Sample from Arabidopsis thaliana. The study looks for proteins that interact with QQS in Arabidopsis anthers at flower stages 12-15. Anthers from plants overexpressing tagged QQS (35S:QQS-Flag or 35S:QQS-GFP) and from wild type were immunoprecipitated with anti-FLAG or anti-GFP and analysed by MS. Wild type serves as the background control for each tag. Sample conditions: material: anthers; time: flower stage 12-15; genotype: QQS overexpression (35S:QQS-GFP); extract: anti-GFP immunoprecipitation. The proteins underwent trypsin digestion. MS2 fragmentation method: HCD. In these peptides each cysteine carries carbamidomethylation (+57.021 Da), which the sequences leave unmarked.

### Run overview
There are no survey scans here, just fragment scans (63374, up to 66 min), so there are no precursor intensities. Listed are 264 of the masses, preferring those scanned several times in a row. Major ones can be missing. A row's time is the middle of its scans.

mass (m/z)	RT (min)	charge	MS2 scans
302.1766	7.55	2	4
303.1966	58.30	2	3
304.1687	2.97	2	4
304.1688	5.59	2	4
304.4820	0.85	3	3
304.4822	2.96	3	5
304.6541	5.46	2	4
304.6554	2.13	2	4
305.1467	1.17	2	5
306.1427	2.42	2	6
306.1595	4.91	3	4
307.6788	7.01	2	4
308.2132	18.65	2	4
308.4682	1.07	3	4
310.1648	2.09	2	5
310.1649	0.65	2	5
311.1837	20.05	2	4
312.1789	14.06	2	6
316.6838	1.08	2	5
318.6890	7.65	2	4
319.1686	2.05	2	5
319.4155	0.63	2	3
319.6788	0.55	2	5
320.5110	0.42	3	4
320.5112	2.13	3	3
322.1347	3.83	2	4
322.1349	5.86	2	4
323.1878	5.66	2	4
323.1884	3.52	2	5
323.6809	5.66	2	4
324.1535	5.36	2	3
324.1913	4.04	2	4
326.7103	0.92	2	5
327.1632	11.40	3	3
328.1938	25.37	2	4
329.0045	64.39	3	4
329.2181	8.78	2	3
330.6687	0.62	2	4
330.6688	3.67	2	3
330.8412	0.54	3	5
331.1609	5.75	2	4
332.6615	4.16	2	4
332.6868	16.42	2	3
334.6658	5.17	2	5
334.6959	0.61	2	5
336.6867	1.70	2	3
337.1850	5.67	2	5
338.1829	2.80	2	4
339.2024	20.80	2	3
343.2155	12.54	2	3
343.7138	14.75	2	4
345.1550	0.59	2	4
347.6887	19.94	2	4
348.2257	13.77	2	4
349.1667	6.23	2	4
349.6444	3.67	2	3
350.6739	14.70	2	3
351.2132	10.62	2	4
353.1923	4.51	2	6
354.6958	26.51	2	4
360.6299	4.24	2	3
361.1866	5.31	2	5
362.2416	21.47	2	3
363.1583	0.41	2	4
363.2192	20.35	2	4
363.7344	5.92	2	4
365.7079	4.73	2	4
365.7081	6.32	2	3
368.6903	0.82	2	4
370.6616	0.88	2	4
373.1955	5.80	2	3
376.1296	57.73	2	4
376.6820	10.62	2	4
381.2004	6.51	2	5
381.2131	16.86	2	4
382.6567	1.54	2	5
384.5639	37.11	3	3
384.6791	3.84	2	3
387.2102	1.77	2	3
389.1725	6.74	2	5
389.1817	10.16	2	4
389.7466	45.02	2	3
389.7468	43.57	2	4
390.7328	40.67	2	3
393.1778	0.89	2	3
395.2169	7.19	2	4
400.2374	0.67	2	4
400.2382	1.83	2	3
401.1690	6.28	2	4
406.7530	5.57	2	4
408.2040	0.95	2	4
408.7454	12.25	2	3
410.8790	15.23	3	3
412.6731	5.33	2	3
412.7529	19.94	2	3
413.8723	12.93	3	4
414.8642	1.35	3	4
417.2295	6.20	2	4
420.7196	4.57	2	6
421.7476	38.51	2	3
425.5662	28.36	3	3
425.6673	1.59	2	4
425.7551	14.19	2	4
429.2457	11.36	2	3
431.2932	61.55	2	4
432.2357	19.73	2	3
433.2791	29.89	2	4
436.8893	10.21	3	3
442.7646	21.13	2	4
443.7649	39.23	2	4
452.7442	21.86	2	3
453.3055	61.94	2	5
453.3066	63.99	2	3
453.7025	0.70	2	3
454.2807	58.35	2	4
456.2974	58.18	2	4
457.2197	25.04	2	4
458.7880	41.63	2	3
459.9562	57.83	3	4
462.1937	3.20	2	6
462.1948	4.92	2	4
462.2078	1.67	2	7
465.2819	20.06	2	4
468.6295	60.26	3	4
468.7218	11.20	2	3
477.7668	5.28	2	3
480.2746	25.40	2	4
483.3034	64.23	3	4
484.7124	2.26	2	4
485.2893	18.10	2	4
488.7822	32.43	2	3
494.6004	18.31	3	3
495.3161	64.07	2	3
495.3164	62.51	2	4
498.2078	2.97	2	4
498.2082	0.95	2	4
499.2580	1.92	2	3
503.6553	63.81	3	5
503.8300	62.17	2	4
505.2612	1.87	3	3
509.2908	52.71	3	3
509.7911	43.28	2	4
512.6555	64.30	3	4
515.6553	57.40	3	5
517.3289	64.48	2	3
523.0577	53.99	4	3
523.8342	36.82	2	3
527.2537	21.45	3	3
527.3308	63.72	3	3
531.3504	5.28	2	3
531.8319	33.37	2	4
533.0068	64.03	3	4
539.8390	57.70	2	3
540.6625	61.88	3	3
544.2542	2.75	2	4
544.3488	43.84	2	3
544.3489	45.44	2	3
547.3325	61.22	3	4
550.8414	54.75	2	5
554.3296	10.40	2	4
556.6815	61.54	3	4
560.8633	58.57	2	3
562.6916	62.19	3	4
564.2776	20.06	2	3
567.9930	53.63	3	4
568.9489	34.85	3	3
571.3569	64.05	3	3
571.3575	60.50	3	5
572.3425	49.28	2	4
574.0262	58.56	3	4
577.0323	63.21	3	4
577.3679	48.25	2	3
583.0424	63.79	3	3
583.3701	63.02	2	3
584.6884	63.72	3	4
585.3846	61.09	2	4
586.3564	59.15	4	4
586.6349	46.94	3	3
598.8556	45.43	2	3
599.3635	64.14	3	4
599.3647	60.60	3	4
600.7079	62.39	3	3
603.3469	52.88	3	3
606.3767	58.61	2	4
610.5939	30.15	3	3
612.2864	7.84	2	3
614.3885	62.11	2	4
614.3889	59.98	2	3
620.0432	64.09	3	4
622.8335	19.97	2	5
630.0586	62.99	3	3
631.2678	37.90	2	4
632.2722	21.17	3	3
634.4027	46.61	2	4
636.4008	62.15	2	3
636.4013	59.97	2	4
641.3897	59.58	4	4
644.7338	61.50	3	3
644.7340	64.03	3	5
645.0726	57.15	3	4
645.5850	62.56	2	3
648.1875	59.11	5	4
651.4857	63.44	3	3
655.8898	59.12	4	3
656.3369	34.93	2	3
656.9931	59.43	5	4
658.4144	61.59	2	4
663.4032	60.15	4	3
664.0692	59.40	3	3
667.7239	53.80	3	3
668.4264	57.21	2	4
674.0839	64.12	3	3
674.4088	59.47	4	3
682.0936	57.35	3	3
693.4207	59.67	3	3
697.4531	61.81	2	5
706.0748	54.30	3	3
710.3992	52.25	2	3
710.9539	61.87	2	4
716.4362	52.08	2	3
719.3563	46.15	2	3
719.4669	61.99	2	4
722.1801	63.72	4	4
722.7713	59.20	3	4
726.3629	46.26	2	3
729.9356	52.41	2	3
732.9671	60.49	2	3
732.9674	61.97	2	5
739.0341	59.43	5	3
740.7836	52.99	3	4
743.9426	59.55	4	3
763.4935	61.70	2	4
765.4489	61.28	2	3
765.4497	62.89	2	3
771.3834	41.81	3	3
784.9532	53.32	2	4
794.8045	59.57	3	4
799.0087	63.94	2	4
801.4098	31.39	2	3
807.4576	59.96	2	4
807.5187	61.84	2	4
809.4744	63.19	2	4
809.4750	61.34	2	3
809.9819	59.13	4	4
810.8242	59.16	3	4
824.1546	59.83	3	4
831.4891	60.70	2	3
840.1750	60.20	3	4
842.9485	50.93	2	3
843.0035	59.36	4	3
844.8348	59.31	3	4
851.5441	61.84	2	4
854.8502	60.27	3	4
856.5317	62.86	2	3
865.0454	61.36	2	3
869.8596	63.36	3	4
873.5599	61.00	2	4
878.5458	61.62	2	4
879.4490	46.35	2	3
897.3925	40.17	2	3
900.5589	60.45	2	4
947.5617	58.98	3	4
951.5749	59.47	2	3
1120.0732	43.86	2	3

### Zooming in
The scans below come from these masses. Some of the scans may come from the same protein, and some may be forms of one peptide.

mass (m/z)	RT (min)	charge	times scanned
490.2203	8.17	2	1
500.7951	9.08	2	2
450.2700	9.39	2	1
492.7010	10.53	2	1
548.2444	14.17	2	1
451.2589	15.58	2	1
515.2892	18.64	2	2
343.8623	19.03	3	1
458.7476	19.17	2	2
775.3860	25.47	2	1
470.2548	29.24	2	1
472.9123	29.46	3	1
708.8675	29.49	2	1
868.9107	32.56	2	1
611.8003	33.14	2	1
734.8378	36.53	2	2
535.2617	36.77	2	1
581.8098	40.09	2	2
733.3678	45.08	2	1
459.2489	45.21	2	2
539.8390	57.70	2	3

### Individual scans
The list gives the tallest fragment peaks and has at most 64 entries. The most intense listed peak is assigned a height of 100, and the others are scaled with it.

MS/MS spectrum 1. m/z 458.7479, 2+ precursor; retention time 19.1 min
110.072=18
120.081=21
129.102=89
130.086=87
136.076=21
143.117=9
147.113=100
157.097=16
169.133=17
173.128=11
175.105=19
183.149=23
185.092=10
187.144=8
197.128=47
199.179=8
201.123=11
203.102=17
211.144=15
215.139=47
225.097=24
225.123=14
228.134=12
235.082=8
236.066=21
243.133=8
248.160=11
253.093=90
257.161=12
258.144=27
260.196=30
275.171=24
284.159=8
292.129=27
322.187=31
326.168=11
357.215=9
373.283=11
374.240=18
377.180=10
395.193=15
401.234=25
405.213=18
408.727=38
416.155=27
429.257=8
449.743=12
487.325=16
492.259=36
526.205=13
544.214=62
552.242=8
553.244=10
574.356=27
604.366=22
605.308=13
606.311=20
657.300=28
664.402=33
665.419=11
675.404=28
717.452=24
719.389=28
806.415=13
Peak labels:
  147.113 y1
  253.093 b2
  129.102 y1-H2O
  130.086 y1-NH3
  544.214 b4
  664.402 y5
  260.196 y2
  657.300 b5
  416.155 b3
  401.234 y6++
  225.097 a2
  136.076 Y immonium
  405.213 YQI internal
  110.072 H immonium
  526.205 b4-H2O
  449.743 precursor-H2O++
  373.283 y3
  377.180 b6-NH3++
  235.082 b2-H2O
Candidates:
#1 DHYQILK [0.99]

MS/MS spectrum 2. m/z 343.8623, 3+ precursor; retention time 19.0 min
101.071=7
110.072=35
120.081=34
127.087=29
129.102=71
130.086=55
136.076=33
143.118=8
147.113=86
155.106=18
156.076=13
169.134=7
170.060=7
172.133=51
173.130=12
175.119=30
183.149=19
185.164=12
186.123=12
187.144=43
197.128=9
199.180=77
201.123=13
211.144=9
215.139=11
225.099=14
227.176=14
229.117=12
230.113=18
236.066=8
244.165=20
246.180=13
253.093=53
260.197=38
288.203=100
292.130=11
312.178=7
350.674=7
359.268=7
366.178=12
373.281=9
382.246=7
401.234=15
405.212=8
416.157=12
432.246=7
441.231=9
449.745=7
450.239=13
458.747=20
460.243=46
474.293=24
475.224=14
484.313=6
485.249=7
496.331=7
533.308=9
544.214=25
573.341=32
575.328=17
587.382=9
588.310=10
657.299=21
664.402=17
Compared with scan 1, this peptide measures about 113.08 Da heavier. The peaks in common include that scan's y1, y2, y3, y5 and y6++. Moved by the same mass: scan 1's b2 to 366.178 (b3 here), b4 to 657.299 (b5 here).
Peak labels:
  147.113 y1
  129.102 y1-H2O
  130.086 y1-NH3
  187.144 y3++
  260.197 y2
  110.072 H immonium
  136.076 Y immonium
  544.214 DHYQ internal
  657.299 b5
  458.747 y7++
  664.402 y5
  401.234 y6++
  201.123 a2
  450.239 y7-NH3++
  229.117 b2
  416.157 DHY internal
  366.178 b3
  373.281 y3
  405.212 YQI internal
  449.745 y7-H2O++
  101.071 Q immonium
  484.313 y4-NH3
Candidates:
#1 LDHYQILK [0.99]

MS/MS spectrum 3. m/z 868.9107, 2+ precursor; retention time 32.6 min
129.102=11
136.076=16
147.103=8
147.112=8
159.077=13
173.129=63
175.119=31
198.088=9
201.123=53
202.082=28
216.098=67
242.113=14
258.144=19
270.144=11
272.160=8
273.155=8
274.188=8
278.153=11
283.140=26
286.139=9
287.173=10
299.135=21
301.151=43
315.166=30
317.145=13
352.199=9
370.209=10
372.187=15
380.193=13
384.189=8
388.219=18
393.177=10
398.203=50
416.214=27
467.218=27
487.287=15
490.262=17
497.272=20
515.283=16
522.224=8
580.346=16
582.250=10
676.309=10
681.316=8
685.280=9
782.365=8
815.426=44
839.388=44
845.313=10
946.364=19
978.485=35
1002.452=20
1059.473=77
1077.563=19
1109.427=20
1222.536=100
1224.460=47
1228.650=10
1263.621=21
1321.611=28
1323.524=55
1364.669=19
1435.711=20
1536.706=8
Peak labels:
  1222.536 y10
  1059.473 y9
  216.098 SQ internal
  173.129 a2
  201.123 b2
  398.203 b4-H2O
  839.388 y7
  175.119 y1
  315.166 SQV internal
  1321.611 y11
  467.218 y3
  416.214 b4
  1002.452 y8
  497.272 b5-H2O
  258.144 GTV internal
  388.219 a4
  136.076 Y immonium
  515.283 b5
  487.287 a5
  159.077 GT internal
  270.144 b3-H2O
  582.250 y4
  198.088 SQ-H2O internal
  782.365 y6
  1536.706 y13
  681.316 y5
Candidates:
#1 SISQVYGYGTVDYER [0.99]

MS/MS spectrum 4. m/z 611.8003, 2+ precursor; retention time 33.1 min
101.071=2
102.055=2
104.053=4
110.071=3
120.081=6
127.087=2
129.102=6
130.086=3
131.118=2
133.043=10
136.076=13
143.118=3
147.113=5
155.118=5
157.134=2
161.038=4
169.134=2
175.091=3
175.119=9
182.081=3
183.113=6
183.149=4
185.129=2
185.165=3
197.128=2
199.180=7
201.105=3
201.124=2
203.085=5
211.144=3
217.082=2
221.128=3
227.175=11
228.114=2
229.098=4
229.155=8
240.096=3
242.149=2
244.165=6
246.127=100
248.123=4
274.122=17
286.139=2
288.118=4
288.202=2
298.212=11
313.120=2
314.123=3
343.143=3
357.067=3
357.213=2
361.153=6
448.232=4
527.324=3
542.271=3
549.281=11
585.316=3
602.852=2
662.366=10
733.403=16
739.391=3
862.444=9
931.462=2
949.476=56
Peak labels:
  246.127 a2
  949.476 y8
  274.122 b2
  733.403 y6
  549.281 y4
  662.366 y5
  133.043 a1
  175.119 y1
  862.444 y7
  183.113 IS-H2O internal
  361.153 b3
  448.232 y3
  288.118 SEA internal
  343.143 b3-H2O
  217.082 SE internal
  185.129 AL internal
  201.124 IS internal
  931.462 y8-H2O
  288.202 y2
  102.055 E immonium
  157.134 AL-CO internal
Candidates:
#1 CISEALTCLR [0.99]

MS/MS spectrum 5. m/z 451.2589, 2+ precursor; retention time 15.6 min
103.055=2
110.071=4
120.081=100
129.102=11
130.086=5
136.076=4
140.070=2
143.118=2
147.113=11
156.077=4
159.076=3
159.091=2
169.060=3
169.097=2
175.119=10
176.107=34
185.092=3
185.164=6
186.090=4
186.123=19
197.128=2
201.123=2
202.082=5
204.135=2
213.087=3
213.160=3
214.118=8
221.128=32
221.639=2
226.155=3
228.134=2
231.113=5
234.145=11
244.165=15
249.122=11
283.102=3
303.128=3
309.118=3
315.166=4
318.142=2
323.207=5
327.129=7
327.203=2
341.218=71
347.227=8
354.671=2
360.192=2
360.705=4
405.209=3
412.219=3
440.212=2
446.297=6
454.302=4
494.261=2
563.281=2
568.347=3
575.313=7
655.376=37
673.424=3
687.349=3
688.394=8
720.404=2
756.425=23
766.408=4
Peak labels:
  186.123 a2
  129.102 y1-H2O
  147.113 y1
  688.394 y7
  214.118 b2
  575.313 y6
  130.086 y1-NH3
  405.209 y4
  327.203 b3
Candidates:
#1 NVIGLSGNK [0.90]
Further peaks fit a co-eluting peptide: FTSNLPPK (2+, m/z 452.25): y2 244.165, b2 249.122, y3 341.218, y4 454.302, b5 563.281, y5 568.347, y6 655.376, y7 756.425

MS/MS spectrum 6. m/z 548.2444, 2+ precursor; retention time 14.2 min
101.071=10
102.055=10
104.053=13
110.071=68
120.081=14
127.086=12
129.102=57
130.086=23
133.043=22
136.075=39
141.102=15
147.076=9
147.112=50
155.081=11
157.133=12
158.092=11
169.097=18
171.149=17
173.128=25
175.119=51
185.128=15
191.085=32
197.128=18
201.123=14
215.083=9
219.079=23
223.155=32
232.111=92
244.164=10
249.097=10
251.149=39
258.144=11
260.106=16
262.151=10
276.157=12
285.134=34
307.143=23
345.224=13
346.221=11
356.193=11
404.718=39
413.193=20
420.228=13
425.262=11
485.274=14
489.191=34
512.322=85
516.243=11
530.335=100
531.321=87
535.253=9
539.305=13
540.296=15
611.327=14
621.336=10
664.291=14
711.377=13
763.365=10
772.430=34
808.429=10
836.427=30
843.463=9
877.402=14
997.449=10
Peak labels:
  129.102 y1-H2O
  147.112 y1
  191.085 a2
  130.086 y1-NH3
  307.143 y2
  219.079 b2
  133.043 C(cam) immonium
  664.291 y5
  877.402 y7
  420.228 y3
  104.053 M immonium
  155.081 b2-CH4SO
  516.243 precursor-CH4SO++
  763.365 y6
  102.055 E immonium
  535.253 y4
Candidates:
#1 M(ox)ANVEDLCK [0.90]

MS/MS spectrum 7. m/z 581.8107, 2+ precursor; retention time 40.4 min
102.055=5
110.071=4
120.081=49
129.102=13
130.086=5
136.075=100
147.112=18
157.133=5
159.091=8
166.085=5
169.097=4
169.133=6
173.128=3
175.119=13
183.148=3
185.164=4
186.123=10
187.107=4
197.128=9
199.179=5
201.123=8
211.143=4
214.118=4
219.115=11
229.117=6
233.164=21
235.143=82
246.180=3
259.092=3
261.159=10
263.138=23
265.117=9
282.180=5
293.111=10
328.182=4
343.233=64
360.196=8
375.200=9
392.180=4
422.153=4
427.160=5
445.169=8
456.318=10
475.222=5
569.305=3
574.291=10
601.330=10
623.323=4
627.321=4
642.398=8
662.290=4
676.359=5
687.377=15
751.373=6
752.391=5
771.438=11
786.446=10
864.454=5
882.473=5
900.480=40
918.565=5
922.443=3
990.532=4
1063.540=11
Peak labels:
  136.075 Y immonium
  235.143 a2
  343.233 y3
  900.480 y7
  263.138 b2
  147.112 y1
  129.102 y1-H2O
  1063.540 y8
  771.438 y6
  293.111 YE internal
  456.318 y4
  197.128 PV internal
  265.117 YE-CO internal
  642.398 y5
  159.091 W immonium
  445.169 EEW internal
  169.133 PV-CO internal
  427.160 EEW-H2O internal
  130.086 y1-NH3
  102.055 E immonium
  882.473 y7-H2O
  392.180 b3
  422.153 YEE internal
  211.143 LP internal
  183.148 LP-CO internal
  246.180 y2
  259.092 EE internal
Candidates:
#1 VYEEWLPVK [0.99]

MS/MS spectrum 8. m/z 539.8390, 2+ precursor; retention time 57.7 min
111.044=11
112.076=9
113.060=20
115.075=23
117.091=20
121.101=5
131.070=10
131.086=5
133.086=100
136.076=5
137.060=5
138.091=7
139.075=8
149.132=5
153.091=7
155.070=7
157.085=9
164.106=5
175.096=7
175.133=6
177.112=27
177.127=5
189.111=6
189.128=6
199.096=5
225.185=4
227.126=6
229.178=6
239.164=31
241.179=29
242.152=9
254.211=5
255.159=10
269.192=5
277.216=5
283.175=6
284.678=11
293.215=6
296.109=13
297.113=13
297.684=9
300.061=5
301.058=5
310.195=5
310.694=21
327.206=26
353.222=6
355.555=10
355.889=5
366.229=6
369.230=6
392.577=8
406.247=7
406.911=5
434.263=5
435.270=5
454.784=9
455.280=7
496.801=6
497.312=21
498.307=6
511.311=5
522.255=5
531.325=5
Peak labels: nothing assigned
Candidates: none found

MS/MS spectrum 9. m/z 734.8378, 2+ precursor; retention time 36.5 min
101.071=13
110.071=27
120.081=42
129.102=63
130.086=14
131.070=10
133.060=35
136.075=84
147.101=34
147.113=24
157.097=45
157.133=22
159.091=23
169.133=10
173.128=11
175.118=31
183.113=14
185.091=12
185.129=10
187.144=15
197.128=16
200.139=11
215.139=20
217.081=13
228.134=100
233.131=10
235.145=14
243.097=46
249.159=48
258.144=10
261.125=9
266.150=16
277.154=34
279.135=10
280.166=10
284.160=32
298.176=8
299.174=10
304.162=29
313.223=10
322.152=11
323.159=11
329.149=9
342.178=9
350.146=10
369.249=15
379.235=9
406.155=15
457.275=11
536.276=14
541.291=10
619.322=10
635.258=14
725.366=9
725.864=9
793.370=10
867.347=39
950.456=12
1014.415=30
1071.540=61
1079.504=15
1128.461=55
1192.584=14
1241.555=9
Peak labels:
  228.134 b3
  129.102 a2
  1128.461 y9
  157.097 b2
  120.081 F immonium
  867.347 y7
  175.118 y1
  1014.415 y8
  304.162 y2
  635.258 y5
  200.139 a3
  1241.555 y10
Candidates:
#1 GVAINFMTSEDER [0.99]

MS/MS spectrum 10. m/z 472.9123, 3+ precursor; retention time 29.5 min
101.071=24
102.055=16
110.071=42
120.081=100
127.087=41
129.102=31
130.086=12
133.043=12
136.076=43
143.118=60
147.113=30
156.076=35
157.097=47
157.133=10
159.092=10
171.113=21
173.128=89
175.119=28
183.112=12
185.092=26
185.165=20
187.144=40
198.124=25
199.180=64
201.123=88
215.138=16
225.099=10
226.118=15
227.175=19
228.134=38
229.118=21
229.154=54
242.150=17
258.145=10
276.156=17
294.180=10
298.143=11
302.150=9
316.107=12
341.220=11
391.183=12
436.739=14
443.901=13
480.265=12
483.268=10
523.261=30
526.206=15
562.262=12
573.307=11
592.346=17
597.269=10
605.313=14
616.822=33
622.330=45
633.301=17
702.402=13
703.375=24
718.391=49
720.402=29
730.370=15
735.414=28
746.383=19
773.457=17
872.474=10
Peak labels:
  120.081 F immonium
  718.391 y6-NH3
  157.097 a2
  622.330 y5
  110.071 H immonium
  616.822 y11++
  523.261 y4
  735.414 y6
  175.119 y1
  185.092 b2
  436.739 y7++
  443.901 y12+++
  573.307 y10++
  872.474 y7
Candidates:
#1 SPSSVSHLVSNFR [0.99]

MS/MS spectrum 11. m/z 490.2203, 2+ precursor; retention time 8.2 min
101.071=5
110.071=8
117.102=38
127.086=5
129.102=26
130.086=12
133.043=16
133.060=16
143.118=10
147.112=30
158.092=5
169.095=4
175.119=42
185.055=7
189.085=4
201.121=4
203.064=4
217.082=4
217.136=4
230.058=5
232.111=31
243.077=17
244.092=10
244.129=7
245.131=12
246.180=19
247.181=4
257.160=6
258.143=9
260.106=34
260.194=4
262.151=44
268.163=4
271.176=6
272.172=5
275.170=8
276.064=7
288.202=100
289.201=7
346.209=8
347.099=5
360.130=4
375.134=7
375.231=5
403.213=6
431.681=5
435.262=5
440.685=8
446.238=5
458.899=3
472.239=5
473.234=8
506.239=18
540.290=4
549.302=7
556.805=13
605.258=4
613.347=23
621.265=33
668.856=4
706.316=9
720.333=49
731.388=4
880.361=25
Peak labels:
  720.333 y6
  260.106 b2
  621.265 y5
  232.111 a2
  147.112 y1
  129.102 y1-H2O
  880.361 y7
  506.239 y4
  133.043 C(cam) immonium
  130.086 y1-NH3
  258.143 y2-NH3
  275.170 y2
  440.685 y7++
  346.209 y3
  375.134 CVD internal
  257.160 y2-H2O
  347.099 DCA internal
  431.681 y7-H2O++
  101.071 Q immonium
  360.130 CAQ internal
Candidates:
#1 VCVDCAQK [0.99]

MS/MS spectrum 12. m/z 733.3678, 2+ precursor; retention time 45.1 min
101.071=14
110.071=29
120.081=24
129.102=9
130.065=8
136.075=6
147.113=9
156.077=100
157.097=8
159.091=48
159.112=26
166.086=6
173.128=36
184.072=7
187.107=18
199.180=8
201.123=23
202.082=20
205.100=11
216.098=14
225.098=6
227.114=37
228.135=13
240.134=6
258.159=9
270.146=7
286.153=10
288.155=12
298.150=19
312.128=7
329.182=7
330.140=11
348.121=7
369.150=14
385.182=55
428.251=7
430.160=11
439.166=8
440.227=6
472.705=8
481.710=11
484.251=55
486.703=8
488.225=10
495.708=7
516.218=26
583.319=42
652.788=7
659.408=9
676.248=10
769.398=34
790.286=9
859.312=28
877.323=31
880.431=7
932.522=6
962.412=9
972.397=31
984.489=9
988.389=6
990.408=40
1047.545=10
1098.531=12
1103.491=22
Peak labels:
  159.091 W immonium
  159.112 a2
  187.107 b2
  101.071 Q immonium
  288.155 b3
  1047.545 y9
  129.102 y1-H2O
  659.408 y6
  147.113 y1
  270.146 b3-H2O
  932.522 y8
Candidates:
#1 SVTMDSWSAIQIK [0.99]

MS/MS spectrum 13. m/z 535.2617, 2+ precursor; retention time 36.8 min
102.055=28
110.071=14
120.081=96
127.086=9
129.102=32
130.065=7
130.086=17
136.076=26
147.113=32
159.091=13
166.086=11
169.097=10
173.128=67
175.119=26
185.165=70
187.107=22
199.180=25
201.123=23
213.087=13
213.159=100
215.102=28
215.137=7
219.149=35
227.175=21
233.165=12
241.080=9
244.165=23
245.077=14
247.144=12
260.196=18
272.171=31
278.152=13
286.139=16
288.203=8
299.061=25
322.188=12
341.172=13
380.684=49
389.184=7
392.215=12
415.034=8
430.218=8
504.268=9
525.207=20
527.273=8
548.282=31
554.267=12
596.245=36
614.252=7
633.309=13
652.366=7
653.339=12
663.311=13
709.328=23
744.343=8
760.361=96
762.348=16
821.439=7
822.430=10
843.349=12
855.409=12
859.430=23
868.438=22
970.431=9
Peak labels:
  120.081 F immonium
  147.113 y1
  129.102 y1-H2O
  102.055 E immonium
  215.102 b2
  187.107 a2
  130.086 y1-NH3
  286.139 b3
  278.152 y2
  663.311 b6
  653.339 y5
  554.267 y4
  855.409 y7
  970.431 y8
  389.184 y3-H2O
Candidates:
#1 VDAMVFEMK [0.90]

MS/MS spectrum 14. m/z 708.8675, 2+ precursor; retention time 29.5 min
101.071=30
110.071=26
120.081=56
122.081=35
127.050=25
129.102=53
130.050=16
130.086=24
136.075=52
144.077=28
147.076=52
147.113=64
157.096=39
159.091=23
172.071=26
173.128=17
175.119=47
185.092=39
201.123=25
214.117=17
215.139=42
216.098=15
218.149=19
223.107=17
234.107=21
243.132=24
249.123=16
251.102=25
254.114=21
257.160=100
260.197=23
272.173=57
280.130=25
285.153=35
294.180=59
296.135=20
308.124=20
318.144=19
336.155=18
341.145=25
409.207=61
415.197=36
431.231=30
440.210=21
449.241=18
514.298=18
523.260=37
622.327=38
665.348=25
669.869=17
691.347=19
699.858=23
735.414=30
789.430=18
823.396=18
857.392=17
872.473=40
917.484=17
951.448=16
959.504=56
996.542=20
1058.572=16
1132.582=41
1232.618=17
The same neutral mass as scan 10, in a different charge state and at about the same time. The peaks in common include scan 10's b2, y1, y4, y5, y6 and y7.
Peak labels:
  959.504 y8
  120.081 F immonium
  175.119 y1
  872.473 y7
  157.096 a2
  185.092 b2
  622.327 y5
  523.260 y4
  735.414 y6
  110.071 H immonium
  341.145 b4-H2O
  665.348 y12++
  699.858 precursor-H2O++
  254.114 b3-H2O
  440.210 b5-H2O
  1058.572 y9
Candidates:
#1 SPSSVSHLVSNFR [0.99]

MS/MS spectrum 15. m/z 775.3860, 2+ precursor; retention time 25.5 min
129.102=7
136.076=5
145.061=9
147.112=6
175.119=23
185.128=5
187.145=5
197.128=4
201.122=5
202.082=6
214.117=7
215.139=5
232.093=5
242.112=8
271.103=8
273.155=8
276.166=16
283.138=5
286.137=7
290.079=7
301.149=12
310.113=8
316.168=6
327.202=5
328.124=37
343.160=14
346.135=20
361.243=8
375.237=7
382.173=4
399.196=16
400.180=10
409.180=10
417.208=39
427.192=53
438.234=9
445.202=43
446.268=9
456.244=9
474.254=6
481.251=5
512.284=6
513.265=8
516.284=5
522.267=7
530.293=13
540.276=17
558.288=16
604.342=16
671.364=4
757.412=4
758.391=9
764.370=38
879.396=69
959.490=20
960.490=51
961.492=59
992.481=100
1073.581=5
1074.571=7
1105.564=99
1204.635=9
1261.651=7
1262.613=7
Peak labels:
  992.481 y9
  1105.564 y10
  879.396 y8
  427.192 b6-H2O
  445.202 b6
  417.208 a6
  764.370 y7
  328.124 b5-H2O
  175.119 y1
  346.135 b5
  540.276 b7-H2O
  558.288 b7
  604.342 y6
  276.166 y2
  530.293 y5-NH3
  301.149 SGGV internal
  446.268 y4
  145.061 b2
  1204.635 y11
  271.103 b4-H2O
  214.117 GGV internal
  375.237 y3
  1261.651 y12
  202.082 GSG internal
  201.122 VT internal
  232.093 b3
  327.202 GGVI internal
  671.364 b8
Candidates:
#1 SGSGGVILDCGTAVTR [0.99]

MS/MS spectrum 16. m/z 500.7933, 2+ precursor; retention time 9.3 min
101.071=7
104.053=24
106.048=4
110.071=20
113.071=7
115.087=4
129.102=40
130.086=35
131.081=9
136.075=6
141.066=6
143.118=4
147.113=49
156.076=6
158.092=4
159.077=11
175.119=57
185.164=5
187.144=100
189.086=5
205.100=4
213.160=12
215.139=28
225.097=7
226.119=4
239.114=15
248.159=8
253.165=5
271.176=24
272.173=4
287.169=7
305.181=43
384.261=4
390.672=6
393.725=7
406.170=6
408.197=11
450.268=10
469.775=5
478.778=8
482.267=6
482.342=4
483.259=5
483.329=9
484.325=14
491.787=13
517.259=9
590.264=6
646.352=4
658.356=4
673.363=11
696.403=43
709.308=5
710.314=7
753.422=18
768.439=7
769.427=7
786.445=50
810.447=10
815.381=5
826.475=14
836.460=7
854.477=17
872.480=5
Peak labels:
  187.144 a2
  786.445 y7
  147.113 y1
  305.181 y3
  696.403 b6
  129.102 y1-H2O
  130.086 y1-NH3
  215.139 b2
  753.422 b7
  854.477 b8
  826.475 a8
  484.325 b4
  491.787 precursor-H2O++
  159.077 GT internal
  673.363 y6
  450.268 y8++
  517.259 y5
  131.081 GT-CO internal
  248.159 y2
  836.460 b8-H2O
  769.427 y7-NH3
  393.725 y7++
  768.439 y7-H2O
  287.169 y3-H2O
  141.066 GT-H2O internal
Candidates:
#1 TLIRPDGTK [0.99]

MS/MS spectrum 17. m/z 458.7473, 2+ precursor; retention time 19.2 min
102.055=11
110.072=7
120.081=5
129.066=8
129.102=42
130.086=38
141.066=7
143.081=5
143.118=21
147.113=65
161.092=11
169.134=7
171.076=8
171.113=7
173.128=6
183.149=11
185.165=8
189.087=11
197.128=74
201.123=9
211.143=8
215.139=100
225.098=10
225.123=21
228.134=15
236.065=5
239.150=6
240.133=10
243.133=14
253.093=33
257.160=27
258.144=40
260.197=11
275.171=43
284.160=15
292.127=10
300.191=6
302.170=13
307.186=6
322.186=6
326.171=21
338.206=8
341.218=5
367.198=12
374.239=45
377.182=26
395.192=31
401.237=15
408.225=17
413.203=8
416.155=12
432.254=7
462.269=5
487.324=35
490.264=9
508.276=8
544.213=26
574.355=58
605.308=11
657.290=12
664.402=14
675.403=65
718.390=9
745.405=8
The same precursor as scan 1 and at about the same time. The peaks in common include that scan's b2, b3, b4, b5, y1, y2, y5 and y6++.
Peak labels:
  147.113 y1
  129.102 y1-H2O
  130.086 y1-NH3
  253.093 b2
  544.213 b4
  377.182 b6-NH3++
  401.237 y6++
  664.402 y5
  416.155 b3
  657.290 b5
  260.197 y2
  225.098 a2
  110.072 H immonium
Candidates:
#1 DHYQILK [0.99]

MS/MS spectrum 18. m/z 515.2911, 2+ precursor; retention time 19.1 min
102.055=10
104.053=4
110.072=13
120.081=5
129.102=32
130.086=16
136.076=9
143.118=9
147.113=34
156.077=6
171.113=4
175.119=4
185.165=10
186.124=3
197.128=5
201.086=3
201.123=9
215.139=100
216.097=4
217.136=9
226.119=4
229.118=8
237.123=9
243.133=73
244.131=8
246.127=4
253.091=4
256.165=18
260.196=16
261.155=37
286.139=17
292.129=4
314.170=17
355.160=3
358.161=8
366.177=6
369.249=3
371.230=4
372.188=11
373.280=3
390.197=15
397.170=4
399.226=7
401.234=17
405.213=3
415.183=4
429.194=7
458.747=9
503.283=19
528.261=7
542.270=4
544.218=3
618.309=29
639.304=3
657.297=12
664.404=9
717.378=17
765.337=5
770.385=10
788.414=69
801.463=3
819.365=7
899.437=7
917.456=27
Same neutral mass as scan 2, at another charge and at about the same time. Shared peaks include that scan's b3, b5, y1, y2, y3, y5, y6++ and y7++.
Peak labels:
  147.113 y1
  129.102 y1-H2O
  401.234 y6++
  130.086 y1-NH3
  260.196 y2
  110.072 H immonium
  657.297 b5
  770.385 b6
  458.747 y7++
  136.076 Y immonium
  201.123 a2
  664.404 y5
  229.118 b2
  366.177 b3
  542.270 HYQI internal
  801.463 y6
  405.213 YQI internal
  373.280 y3
  544.218 DHYQ internal
Candidates:
#1 LDHYQILK [0.99]
Further peaks fit a co-eluting peptide: IEAVDLENK (2+, m/z 515.77): b2 243.133, y2 261.155, b3 314.170, y3 390.197, y4 503.283, y5 618.309, y6 717.378, y7 788.414, y8 917.456

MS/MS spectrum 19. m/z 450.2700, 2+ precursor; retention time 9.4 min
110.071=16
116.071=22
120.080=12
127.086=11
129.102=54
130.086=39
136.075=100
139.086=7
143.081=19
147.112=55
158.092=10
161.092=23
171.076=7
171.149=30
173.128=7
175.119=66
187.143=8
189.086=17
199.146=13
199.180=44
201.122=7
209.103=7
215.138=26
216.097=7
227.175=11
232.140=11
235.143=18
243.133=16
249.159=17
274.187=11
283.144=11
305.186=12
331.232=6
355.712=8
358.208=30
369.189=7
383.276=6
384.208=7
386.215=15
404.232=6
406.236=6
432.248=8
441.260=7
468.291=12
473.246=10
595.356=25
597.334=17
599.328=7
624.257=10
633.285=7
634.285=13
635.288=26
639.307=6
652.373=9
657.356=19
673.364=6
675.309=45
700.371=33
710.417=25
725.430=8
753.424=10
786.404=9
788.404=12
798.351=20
Against scan 16, this peptide measures about 101.05 Da lighter. The peaks in common include that scan's y1, y3 and y6. Shifted by that mass: scan 16's b4 to 383.276 (b3 here), b6 to 595.356 (b5 here), b7 to 652.373 (b6 here), b8 to 753.424 (b7 here).
Peak labels:
  147.112 y1
  129.102 y1-H2O
  199.180 a2
  130.086 y1-NH3
  595.356 b5
  305.186 y3
  227.175 b2
  753.424 b7
  652.373 b6
  725.430 a7
  441.260 precursor-H2O++
  673.364 y6
  383.276 b3
Candidates:
#1 LIRPDGTK [0.95]

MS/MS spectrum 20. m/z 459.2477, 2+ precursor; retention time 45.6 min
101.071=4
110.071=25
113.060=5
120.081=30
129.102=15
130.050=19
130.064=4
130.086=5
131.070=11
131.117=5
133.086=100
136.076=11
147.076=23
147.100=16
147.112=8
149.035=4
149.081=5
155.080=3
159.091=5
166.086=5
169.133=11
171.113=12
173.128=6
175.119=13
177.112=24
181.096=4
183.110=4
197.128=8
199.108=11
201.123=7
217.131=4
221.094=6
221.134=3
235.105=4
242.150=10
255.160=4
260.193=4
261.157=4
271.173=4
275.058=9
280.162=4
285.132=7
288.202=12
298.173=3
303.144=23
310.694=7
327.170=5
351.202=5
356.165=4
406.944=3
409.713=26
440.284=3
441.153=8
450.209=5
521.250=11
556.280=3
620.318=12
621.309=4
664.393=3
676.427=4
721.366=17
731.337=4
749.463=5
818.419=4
Peak labels:
  120.081 F immonium
  409.713 y7++
  110.071 H immonium
  303.144 y2
  721.366 y6
  620.318 y5
  169.133 a2
  521.250 y4
  197.128 b2
  285.132 y2-H2O
  166.086 y1
  450.209 y3
  818.419 y7
  280.162 b3-H2O
  298.173 b3
Candidates:
#1 VPTVAFHF [0.99]

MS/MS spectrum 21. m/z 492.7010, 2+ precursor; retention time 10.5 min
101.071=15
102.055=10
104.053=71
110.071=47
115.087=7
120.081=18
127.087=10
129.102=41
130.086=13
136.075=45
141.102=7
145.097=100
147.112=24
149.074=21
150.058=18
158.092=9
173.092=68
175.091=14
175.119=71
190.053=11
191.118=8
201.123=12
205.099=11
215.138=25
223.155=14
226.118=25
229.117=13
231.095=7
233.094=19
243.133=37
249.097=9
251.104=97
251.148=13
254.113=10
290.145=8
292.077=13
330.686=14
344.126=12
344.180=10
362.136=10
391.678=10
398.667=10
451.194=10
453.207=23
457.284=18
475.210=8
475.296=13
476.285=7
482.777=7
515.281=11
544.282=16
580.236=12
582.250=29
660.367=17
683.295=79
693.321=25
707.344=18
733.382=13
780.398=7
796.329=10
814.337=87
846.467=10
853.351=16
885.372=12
Peak labels:
  104.053 M immonium
  129.102 y1-H2O
  693.321 y6
  147.112 y1
  853.351 y7
  130.086 y1-NH3
  292.077 b2
  580.236 y5
  102.055 E immonium
  451.194 y4
Candidates:
#1 MCLECSGK [0.85]
#2 none of these [0.15]

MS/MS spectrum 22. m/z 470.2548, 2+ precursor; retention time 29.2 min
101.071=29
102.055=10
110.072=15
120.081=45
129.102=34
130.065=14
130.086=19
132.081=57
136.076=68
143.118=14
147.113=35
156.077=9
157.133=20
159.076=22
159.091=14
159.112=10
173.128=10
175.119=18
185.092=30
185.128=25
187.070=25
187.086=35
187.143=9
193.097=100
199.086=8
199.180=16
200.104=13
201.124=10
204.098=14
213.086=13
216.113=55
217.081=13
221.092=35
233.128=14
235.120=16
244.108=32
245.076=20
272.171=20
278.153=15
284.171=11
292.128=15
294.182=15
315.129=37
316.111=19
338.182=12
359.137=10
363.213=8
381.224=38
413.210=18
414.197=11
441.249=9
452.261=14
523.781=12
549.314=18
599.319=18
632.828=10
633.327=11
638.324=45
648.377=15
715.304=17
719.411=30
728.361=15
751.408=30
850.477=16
Peak labels:
  193.097 a2
  136.076 Y immonium
  221.092 b2
  147.113 y1
  129.102 y1-H2O
  719.411 y7
  130.086 y1-NH3
  292.128 b3
  648.377 y6
  278.153 y2
Candidates:
#1 GYAVSALMK [0.90]
Further peaks fit a co-eluting peptide: GWDAQVLGEAPHK (3+, m/z 469.90): b2 244.108, y2 284.171, b3 359.137, y3 381.224, y4 452.261, y6 638.324, y7 751.408, y8 850.477

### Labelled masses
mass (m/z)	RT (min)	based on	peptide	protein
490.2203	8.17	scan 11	VCVDCAQK	AGD6
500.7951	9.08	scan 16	TLIRPDGTK	RPL23AA (or a close relative)
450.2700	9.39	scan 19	LIRPDGTK	RPL23AA (or a close relative)
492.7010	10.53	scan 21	MCLECSGK	AGD6 (or a close relative)
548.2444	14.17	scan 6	M(ox)ANVEDLCK	NOP5-2
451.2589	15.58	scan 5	NVIGLSGNK	ASPG1
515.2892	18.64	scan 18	LDHYQILK	RPL23AA (or a close relative)
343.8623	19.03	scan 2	LDHYQILK	RPL23AA (or a close relative)
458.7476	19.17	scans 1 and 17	DHYQILK	RPL23AA (or a close relative)
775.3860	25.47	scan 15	SGSGGVILDCGTAVTR	ASPG1
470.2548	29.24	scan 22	GYAVSALMK	At1g31730
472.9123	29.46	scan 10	SPSSVSHLVSNFR	At1g31730
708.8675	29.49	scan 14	SPSSVSHLVSNFR	At1g31730
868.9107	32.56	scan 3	SISQVYGYGTVDYER	At1g02150
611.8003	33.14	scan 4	CISEALTCLR	At1g02150
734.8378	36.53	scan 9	GVAINFMTSEDER	TIF4A-3
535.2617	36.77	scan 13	VDAMVFEMK	At1g02150
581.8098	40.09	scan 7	VYEEWLPVK	At1g02150
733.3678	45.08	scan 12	SVTMDSWSAIQIK	AGD6
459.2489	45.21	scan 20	VPTVAFHF	ASPG1
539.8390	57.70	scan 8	no label	-

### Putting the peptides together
- Scans 1, 2, 16, 17, 18 and 19: 4 peptides of Large ribosomal subunit protein uL23z (RPL23AA, Q8LD46). These scans cover residues 69-76 and 124-132 of its 154 residues. Each could also come from a close relative.
- Scans 3, 4, 7 and 13: 4 peptides of Pentatricopeptide repeat-containing protein At1g02150 (At1g02150, Q8LPS6). These scans cover residues 46-60, 223-231, 367-375 and 430-439 of its 524 residues.
- Scans 5, 15 and 20: 3 peptides of Protein ASPARTIC PROTEASE IN GUARD CELL 1 (ASPG1, Q9LS40). These scans cover residues 371-386, 430-437 and 491-499 of its 500 residues.
- Scans 10, 14 and 22: 2 peptides of AP-4 complex subunit epsilon (At1g31730, Q8L7A9). These scans cover residues 188-200 and 541-549 of its 938 residues.
- Scans 11, 12 and 21: 3 peptides of Probable ADP-ribosylation factor GTPase-activating protein AGD6 (AGD6, Q9M354). These scans cover residues 18-25, 38-45 and 58-70 of its 459 residues. 1 of the peptides could also come from a close relative.